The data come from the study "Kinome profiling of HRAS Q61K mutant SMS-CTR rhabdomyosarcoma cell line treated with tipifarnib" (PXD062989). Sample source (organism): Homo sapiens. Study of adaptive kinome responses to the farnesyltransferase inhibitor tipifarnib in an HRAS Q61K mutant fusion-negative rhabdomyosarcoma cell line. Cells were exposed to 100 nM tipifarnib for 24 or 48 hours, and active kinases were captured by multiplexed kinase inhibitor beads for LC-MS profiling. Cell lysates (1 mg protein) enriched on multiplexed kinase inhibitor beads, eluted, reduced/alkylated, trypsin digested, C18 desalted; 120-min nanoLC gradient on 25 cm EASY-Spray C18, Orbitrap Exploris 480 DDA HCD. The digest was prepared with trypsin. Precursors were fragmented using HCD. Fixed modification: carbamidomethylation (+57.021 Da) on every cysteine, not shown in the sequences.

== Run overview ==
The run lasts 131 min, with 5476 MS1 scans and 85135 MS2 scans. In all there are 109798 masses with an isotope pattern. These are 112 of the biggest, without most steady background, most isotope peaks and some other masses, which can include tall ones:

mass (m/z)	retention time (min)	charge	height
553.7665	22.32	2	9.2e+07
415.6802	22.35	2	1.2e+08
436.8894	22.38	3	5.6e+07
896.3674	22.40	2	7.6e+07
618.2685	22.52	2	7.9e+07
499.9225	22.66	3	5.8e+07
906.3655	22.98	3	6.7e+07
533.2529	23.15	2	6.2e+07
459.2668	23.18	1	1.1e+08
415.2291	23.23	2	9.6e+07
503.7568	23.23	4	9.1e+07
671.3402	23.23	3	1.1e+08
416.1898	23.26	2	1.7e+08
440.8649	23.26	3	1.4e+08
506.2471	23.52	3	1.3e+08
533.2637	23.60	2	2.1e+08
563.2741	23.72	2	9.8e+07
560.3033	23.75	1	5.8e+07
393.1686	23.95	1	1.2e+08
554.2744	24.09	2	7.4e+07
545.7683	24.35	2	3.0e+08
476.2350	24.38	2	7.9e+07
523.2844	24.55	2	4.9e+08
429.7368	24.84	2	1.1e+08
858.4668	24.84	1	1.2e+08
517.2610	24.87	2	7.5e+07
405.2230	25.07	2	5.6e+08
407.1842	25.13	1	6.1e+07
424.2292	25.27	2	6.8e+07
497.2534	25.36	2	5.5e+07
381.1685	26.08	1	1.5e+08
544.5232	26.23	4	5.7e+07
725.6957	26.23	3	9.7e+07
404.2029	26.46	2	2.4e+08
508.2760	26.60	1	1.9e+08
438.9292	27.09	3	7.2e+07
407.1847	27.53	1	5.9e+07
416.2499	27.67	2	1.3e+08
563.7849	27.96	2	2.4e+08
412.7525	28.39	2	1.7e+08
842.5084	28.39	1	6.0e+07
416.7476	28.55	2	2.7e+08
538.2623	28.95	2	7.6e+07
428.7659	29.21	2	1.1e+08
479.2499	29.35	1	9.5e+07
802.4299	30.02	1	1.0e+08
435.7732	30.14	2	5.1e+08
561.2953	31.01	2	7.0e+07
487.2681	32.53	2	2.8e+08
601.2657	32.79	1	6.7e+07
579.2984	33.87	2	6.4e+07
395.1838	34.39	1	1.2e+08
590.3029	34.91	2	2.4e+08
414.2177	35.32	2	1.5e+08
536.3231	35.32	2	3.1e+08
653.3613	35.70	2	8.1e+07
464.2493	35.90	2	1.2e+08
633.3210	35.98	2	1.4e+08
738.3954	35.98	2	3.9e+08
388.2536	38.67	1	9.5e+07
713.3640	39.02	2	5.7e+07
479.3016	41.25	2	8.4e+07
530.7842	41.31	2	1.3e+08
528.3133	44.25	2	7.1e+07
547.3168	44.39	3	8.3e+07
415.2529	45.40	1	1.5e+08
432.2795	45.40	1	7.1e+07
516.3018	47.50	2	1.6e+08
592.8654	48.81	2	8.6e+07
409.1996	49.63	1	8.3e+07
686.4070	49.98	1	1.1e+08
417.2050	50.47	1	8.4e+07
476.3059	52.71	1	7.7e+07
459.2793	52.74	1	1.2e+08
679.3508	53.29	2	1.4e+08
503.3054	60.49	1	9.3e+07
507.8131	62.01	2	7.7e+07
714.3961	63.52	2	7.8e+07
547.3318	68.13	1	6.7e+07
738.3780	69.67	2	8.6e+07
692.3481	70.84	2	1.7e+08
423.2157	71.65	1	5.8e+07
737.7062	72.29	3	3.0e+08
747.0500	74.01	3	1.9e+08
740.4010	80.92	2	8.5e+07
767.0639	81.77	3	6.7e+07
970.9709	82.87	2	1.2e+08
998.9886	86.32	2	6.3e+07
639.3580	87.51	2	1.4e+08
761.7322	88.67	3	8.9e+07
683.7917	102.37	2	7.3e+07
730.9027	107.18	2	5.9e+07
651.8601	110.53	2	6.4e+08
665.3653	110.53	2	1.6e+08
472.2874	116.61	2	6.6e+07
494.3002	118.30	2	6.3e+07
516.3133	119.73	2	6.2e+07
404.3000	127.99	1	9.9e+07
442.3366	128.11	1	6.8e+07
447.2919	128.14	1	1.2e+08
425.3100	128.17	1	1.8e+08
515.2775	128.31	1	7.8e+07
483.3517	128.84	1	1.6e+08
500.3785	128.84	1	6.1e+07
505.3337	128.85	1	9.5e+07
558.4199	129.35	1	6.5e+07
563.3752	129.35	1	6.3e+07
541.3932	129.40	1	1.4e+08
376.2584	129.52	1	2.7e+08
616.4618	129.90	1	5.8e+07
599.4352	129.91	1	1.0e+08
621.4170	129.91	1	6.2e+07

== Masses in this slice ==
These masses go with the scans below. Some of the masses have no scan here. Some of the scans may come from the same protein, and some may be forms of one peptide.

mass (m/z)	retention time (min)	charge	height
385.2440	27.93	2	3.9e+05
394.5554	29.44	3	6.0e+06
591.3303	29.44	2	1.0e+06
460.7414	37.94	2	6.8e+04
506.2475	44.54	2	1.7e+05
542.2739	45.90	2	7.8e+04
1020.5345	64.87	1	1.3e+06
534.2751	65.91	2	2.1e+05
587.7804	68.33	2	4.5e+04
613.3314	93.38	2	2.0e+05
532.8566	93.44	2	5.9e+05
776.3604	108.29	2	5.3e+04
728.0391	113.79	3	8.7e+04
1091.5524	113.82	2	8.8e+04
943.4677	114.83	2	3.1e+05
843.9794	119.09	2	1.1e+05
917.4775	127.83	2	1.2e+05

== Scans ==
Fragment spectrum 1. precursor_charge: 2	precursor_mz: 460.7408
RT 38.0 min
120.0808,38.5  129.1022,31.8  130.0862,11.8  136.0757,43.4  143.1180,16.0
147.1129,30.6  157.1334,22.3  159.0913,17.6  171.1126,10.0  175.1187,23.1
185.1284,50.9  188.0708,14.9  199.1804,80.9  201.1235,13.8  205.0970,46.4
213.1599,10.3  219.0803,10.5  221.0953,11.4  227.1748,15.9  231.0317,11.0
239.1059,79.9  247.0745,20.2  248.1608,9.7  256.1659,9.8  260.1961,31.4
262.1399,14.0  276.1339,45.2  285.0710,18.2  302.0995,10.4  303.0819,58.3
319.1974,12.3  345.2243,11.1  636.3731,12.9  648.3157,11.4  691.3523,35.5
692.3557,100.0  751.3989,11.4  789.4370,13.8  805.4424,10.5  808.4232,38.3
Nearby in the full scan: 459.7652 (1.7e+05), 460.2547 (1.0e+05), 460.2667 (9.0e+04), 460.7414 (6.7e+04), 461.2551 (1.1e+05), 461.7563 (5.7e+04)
Ions assigned: y1 at 147.11, y2 at 262.14, y7 at 789.44, b2 at 247.07, y1-H2O at 129.10, y1-NH3 at 130.09, a2 at 219.08
Likeliest peptide: MDVISIDK
P(correct): 80%
Other contenders: n/a
Source protein: Small ribosomal subunit protein eS4, X isoform (RPS4X, P62701), if the peptide is right

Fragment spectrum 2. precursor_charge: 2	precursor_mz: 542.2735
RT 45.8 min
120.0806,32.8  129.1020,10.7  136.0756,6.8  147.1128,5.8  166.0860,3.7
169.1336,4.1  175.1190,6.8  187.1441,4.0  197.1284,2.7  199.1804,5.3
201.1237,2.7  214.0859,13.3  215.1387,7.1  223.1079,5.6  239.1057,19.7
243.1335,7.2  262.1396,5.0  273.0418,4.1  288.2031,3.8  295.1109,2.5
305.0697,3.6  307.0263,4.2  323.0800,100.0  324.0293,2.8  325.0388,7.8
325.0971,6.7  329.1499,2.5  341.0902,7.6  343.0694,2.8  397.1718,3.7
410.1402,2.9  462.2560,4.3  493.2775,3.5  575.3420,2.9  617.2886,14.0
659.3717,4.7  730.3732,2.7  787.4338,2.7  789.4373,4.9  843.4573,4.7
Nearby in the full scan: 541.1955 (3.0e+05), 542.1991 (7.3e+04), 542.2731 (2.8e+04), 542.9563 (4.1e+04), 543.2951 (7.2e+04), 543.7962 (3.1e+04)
Ions assigned: y1 at 147.11, y2 at 262.14, y4 at 462.26, y5 at 575.34, y7 at 789.44, b2 at 295.11, b3 at 410.14, y1-H2O at 129.10, imm F at 120.08
Likeliest peptide: FM(ox)DVISIDK
P(correct): 90%
Other contenders: n/a
Source protein: Small ribosomal subunit protein eS4, X isoform (RPS4X, P62701)

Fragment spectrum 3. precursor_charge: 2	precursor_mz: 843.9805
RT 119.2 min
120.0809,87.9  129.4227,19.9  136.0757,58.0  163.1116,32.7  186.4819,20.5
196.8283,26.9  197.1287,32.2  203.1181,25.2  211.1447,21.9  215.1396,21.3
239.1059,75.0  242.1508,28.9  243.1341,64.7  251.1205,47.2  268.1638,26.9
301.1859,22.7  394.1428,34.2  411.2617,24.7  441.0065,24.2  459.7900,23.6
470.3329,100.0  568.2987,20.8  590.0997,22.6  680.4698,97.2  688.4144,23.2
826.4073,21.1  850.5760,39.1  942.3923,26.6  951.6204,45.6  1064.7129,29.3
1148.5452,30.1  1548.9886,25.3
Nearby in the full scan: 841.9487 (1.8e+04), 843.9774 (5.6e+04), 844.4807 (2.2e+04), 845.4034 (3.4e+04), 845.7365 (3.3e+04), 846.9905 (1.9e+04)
Ions assigned: y4 at 470.33, y6 at 680.47, y8 at 850.58, y9 at 951.62, y10 at 1064.71, b3 at 394.14, a2 at 251.12, internal LT-H2O at 197.13, internal IP at 211.14, internal LT at 215.14, internal GIP at 268.16, imm F at 120.08
Likeliest peptide: FMDASALTGIPLPLIK
P(correct): 90%
Other contenders: n/a
Source protein: Cyclin-dependent kinase 2 (CDK2, P24941)

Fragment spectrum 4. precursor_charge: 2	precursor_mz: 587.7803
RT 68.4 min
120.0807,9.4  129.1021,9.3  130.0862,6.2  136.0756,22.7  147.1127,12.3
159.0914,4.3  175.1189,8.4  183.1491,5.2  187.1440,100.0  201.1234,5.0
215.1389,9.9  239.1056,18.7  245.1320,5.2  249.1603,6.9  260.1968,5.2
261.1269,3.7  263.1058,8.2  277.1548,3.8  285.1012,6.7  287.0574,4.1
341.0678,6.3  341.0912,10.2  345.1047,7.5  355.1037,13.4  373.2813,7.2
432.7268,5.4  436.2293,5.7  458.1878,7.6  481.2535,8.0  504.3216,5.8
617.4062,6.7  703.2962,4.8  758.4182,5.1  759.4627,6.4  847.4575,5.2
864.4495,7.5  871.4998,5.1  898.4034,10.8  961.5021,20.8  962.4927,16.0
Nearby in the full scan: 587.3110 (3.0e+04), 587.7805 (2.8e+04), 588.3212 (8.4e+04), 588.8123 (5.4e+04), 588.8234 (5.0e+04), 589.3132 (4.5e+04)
Ions assigned: none
Likeliest peptide: not identified

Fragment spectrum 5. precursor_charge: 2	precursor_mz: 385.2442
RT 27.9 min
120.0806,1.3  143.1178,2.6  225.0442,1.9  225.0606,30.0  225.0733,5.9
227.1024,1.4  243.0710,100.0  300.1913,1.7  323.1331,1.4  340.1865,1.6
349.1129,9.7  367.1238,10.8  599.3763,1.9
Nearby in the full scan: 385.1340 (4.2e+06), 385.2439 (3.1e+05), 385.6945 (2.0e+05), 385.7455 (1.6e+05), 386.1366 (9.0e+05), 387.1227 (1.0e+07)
Ions assigned: y5 at 599.38, y5(2+) at 300.19, a2 at 143.12
Likeliest peptide: VAPELLK
P(correct): 35%
Other contenders: n/a
Source protein: Serine/threonine-protein kinase Chk1 (CHEK1, O14757), if the peptide is right

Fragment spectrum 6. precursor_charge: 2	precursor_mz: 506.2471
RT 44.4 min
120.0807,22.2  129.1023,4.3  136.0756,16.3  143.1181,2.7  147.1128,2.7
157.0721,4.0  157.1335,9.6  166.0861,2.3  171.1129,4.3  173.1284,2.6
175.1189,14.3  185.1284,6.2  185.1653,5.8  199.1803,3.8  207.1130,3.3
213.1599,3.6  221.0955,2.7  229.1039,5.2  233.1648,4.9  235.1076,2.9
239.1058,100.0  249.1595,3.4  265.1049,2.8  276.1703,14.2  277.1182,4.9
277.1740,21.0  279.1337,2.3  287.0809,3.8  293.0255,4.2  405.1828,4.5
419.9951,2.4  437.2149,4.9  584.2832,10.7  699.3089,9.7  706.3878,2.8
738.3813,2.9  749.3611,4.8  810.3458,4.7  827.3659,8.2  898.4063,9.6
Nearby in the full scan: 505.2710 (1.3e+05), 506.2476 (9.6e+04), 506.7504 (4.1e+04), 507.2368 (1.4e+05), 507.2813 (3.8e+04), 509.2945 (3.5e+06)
Ions assigned: y1 at 175.12, y3 at 437.21, y4 at 584.28, y5 at 699.31, y6 at 827.37, y7 at 898.41, b2 at 185.13, y6-NH3 at 810.35, y6-H2O(2+) at 405.18, a2 at 157.13, imm F at 120.08
Likeliest peptide: LAQDFFDR
P(correct): 99%
Other contenders: n/a
Source protein: G1/S-specific cyclin-E1 (CCNE1, P24864) (or a close relative)

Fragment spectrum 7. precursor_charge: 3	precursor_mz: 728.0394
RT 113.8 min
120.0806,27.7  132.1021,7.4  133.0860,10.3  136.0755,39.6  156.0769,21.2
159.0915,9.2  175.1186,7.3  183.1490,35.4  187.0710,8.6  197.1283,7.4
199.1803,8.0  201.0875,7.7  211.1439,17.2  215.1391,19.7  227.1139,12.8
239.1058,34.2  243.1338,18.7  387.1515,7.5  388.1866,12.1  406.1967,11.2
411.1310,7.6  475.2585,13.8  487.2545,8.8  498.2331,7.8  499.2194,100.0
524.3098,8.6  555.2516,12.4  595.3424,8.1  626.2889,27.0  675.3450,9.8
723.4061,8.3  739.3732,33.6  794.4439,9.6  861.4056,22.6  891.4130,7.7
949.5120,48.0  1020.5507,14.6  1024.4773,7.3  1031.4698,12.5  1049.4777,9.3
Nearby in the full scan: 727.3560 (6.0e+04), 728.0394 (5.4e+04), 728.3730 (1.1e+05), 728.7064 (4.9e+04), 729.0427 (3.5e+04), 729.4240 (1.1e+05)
Ions assigned: y1 at 156.08, y2 at 227.11, y5 at 555.25, y6 at 626.29, y7 at 739.37, y9 at 949.51, y9(2+) at 475.26, y10 at 1020.55, b2 at 243.13, b3 at 406.20, b8 at 891.41, b10 at 1049.48, b3-H2O at 388.19, b4-H2O at 487.25, b10-H2O at 1031.47, a2 at 215.14, internal PI-CO at 183.15, internal AD at 187.07, internal EA at 201.09, internal PI at 211.14, internal AADE at 387.15, internal PILAE at 524.31, internal PILAEA at 595.34, imm Y at 136.08
Likeliest peptide: ELYVAADEASIAPILAEAQAH
P(correct): 99%
Other contenders: n/a
Source protein: FAD synthase (FLAD1, Q8NFF5)

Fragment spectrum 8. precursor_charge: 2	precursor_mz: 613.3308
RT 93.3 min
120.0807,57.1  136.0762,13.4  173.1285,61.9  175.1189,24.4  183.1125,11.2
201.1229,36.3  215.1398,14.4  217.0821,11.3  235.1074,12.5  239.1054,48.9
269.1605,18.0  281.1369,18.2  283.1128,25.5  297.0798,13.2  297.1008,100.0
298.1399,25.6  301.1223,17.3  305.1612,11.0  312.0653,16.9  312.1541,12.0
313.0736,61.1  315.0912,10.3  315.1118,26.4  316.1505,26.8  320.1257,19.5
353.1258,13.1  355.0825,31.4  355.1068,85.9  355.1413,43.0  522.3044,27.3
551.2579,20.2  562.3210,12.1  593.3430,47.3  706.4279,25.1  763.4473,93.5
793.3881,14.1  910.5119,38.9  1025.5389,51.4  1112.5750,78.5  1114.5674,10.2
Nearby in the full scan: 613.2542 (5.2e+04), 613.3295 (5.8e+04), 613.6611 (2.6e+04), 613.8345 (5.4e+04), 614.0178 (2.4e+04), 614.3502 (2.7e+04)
Ions assigned: y1 at 175.12, y4 at 522.30, y5 at 593.34, y6 at 706.43, y7 at 763.45, y8 at 910.51, y9 at 1025.54, y10 at 1112.58, b2 at 201.12, b3 at 316.15, y2-NH3 at 305.16, b2-H2O at 183.11, b3-H2O at 298.14, a2 at 173.13, internal DFG at 320.13, imm F at 120.08
Likeliest peptide: ISDFGLATVFR
P(correct): 99%
Other contenders: n/a
Source protein: Serine/threonine-protein kinase Chk1 (CHEK1, O14757)

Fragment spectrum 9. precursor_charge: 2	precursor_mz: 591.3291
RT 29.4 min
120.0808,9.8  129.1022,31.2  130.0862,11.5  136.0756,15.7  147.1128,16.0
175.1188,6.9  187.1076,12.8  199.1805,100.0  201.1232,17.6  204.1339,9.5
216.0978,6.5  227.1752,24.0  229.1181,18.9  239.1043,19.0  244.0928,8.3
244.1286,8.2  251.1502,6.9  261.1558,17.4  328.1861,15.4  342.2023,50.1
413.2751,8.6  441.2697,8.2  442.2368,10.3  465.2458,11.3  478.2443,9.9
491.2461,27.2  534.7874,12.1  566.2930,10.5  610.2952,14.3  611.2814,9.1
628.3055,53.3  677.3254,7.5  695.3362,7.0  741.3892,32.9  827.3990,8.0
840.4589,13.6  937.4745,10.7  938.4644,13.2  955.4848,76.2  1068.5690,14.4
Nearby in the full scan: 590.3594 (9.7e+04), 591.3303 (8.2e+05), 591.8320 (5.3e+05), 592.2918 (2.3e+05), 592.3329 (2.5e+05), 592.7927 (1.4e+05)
Ions assigned: y1 at 147.11, y2 at 261.16, y4 at 491.25, y5 at 628.31, y6 at 741.39, y7 at 840.46, y8 at 955.48, y8(2+) at 478.24, y9 at 1068.57, y9(2+) at 534.79, b2 at 227.18, b3 at 342.20, b4 at 441.27, y1-H2O at 129.10, y1-NH3 at 130.09, y2-NH3 at 244.13, y5-H2O at 610.30, y5-NH3 at 611.28, y8-H2O at 937.47, y8-NH3 at 938.46, a2 at 199.18, a4 at 413.28, internal LD-CO at 201.12, internal EN-CO at 216.10, internal LD at 229.12, internal EN at 244.09, internal IH at 251.15, internal LDV at 328.19, internal DVIH at 465.25
Likeliest peptide: LLDVIHTENK
P(correct): 99%
Other contenders: n/a
Source protein: Cyclin-dependent kinase 2 (CDK2, P24941)

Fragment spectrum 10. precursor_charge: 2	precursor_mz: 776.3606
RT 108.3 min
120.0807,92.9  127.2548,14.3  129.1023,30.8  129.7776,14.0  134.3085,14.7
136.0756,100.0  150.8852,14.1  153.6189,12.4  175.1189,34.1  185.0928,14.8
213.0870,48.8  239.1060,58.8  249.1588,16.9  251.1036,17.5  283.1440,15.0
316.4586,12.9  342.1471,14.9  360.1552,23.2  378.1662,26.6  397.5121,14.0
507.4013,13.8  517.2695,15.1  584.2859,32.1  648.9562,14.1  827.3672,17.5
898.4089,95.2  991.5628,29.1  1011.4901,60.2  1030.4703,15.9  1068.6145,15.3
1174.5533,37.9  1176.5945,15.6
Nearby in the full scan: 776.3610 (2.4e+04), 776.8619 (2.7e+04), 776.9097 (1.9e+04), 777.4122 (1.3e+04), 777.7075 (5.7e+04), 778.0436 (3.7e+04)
Against scan 6, the neutral mass is about 540.23 Da heavier. The peaks in common include that scan's y1, y4, y6 and y7.
Ions assigned: y1 at 175.12, y4 at 584.29, y6 at 827.37, y7 at 898.41, y8 at 1011.49, y9 at 1174.55, b3 at 378.17, b2-H2O at 213.09, b3-H2O at 360.16, imm F at 120.08, imm Y at 136.08
Likeliest peptide: ETFYLAQDFFDR
P(correct): 99%
Other contenders: n/a
Source protein: G1/S-specific cyclin-E1 (CCNE1, P24864) (or a close relative)

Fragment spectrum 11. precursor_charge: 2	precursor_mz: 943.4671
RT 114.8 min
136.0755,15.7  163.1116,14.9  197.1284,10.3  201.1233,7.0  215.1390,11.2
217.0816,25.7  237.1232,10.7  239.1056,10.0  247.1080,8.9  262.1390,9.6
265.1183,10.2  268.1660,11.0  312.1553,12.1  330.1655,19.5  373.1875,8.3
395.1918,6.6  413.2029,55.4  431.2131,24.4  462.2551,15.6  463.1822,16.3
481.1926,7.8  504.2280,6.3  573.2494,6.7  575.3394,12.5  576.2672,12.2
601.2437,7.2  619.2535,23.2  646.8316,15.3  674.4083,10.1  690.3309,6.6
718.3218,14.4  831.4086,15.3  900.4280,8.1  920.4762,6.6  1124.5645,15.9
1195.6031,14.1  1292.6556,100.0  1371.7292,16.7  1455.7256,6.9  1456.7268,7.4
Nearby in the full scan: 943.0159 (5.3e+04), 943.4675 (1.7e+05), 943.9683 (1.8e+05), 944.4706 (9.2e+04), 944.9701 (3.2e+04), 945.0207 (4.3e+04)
Relative to scan 2, this peptide measures about 802.39 Da heavier. Shared peaks include that scan's y2, y4 and y5.
Ions assigned: y2 at 262.14, y4 at 462.26, y5 at 575.34, y6 at 674.41, y8 at 920.48, y10 at 1124.56, y11 at 1195.60, y12 at 1292.66, y12(2+) at 646.83, y13 at 1455.73, b2 at 217.08, b3 at 330.17, b4 at 431.21, b3-H2O at 312.16, b4-H2O at 413.20, b5-H2O at 576.27, internal IT-H2O at 197.13, internal IS at 201.12, internal IT at 215.14, internal TY-CO at 237.12, internal TY-H2O at 247.11, internal TY at 265.12, internal PAGF at 373.19, internal PAGFM at 504.23, internal PAGFMD at 619.25, imm Y at 136.08, y13 isotope at 1456.73
Likeliest peptide: TDITYPAGFMDVISIDK
P(correct): 99%
Other contenders: n/a
Source protein: Small ribosomal subunit protein eS4, X isoform (RPS4X, P62701)

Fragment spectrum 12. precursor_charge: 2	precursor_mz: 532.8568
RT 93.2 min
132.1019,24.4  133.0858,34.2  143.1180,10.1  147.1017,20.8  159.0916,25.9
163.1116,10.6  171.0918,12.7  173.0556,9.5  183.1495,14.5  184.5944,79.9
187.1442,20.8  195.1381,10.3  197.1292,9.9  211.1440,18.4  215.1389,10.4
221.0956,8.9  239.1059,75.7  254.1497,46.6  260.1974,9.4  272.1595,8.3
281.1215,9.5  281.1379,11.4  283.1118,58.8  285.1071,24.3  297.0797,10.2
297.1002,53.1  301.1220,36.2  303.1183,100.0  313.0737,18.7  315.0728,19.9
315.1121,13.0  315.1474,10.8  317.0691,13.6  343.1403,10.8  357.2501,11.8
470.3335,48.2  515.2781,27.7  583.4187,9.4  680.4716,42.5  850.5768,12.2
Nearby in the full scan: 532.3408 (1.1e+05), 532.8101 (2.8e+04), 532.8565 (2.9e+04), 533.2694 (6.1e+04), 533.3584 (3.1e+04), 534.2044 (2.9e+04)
Relative to scan 3, this peptide measures about 622.25 Da lighter. The peaks in common include scan 3's y4, y6 and y8.
Ions assigned: y2 at 260.20, y4 at 470.33, y5 at 583.42, y6 at 680.47, y8 at 850.58, b2 at 215.14, b3 at 272.16, b2-H2O at 197.13, b3-H2O at 254.15, a2 at 187.14
Likeliest peptide: LTGIPLPLIK
P(correct): 99%
Other contenders: n/a
Source protein: Cyclin-dependent kinase 2 (CDK2, P24941)

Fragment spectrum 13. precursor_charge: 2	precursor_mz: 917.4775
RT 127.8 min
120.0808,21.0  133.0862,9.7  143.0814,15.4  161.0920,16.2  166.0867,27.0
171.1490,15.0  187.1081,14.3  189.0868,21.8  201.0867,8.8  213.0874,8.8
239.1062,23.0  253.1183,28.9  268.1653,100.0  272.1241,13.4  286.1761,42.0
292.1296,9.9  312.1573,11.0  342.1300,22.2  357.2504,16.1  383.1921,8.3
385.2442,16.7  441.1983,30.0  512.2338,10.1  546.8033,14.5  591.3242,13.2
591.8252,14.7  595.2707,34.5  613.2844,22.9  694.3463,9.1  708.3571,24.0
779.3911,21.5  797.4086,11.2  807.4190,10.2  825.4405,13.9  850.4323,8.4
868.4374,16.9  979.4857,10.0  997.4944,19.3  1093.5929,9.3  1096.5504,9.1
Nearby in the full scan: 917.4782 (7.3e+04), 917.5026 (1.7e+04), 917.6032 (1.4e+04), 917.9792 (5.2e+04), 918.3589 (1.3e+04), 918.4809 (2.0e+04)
Ions assigned: y1 at 166.09, y2 at 253.12, b2 at 187.11, b3 at 286.18, b4 at 385.24, b8 at 825.44, b3-H2O at 268.17, b7-H2O at 708.36, b8-H2O at 807.42, a4 at 357.25, internal AAE at 272.12, internal VPD at 312.16, internal PDE at 342.13, internal VPDE at 441.20, internal PDEVA at 512.23, internal PDEVAT at 613.28, imm F at 120.08
Likeliest peptide: VSVVPDEVATIAAEVTSF
P(correct): 90%
Other contenders: n/a
Source protein: FAD synthase (FLAD1, Q8NFF5)

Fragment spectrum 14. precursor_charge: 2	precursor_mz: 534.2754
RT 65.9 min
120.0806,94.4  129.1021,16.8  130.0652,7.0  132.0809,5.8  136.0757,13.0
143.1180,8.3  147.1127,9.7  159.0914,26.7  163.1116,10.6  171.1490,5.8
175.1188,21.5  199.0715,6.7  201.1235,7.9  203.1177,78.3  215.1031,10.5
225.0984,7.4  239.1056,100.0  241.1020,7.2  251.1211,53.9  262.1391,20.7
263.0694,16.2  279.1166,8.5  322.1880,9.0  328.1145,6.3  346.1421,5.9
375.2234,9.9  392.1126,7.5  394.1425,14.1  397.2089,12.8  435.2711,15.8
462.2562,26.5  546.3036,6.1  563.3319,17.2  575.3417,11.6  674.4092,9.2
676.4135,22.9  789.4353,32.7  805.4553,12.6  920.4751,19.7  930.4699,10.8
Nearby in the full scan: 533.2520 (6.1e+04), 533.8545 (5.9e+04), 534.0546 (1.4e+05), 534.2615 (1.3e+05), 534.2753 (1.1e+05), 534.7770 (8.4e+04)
Compared with scan 2, this peptide measures about 16.00 Da lighter. The peaks in common include that scan's y1, y2, y4, y5 and y7. Moved by the same mass: that scan's b2 to 279.12, b3 to 394.14.
Ions assigned: y1 at 147.11, y2 at 262.14, y3 at 375.22, y4 at 462.26, y5 at 575.34, y6 at 674.41, y7 at 789.44, y8 at 920.48, b2 at 279.12, b3 at 394.14, y1-H2O at 129.10, a2 at 251.12, internal MDV at 346.14, imm F at 120.08
Likeliest peptide: FMDVISIDK
P(correct): 99%
Other contenders: n/a
Source protein: Small ribosomal subunit protein eS4, X isoform (RPS4X, P62701)

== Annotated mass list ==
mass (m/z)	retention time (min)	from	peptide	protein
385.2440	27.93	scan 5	VAPELLK (only a guess)	CHEK1, if the peptide is right
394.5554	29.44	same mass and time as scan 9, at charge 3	LLDVIHTENK	CDK2
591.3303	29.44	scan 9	LLDVIHTENK	CDK2
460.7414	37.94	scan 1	MDVISIDK (uncertain)	RPS4X, if the peptide is right
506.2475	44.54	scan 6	LAQDFFDR	CCNE1 (or a close relative)
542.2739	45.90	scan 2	FM(ox)DVISIDK	RPS4X
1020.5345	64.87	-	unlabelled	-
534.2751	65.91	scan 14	FMDVISIDK	RPS4X
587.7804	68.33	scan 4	unlabelled	-
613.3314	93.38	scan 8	ISDFGLATVFR	CHEK1
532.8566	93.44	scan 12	LTGIPLPLIK	CDK2
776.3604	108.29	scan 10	ETFYLAQDFFDR	CCNE1 (or a close relative)
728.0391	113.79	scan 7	ELYVAADEASIAPILAEAQAH	FLAD1
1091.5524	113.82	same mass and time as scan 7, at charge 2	ELYVAADEASIAPILAEAQAH	FLAD1
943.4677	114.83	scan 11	TDITYPAGFMDVISIDK	RPS4X
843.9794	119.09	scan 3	FMDASALTGIPLPLIK	CDK2
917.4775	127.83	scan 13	VSVVPDEVATIAAEVTSF	FLAD1

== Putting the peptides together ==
- Scans 2, 11 and 14: 2 peptides of Small ribosomal subunit protein eS4, X isoform (RPS4X, P62701). These scans cover residues 78-94 of its 263 residues. Scan 1 may belong here too.
- Scans 3, 9 and 12: 3 peptides of Cyclin-dependent kinase 2 (CDK2, P24941). These scans cover residues 66-75 and 90-105 of its 298 residues.
- Scans 6 and 10: 2 peptides of G1/S-specific cyclin-E1 (CCNE1, P24864). These scans cover residues 164-175 of its 410 residues. Each could also come from a close relative.
- Scans 7 and 13: 2 peptides of FAD synthase (FLAD1, Q8NFF5). These scans cover residues 149-166 and 283-303 of its 587 residues.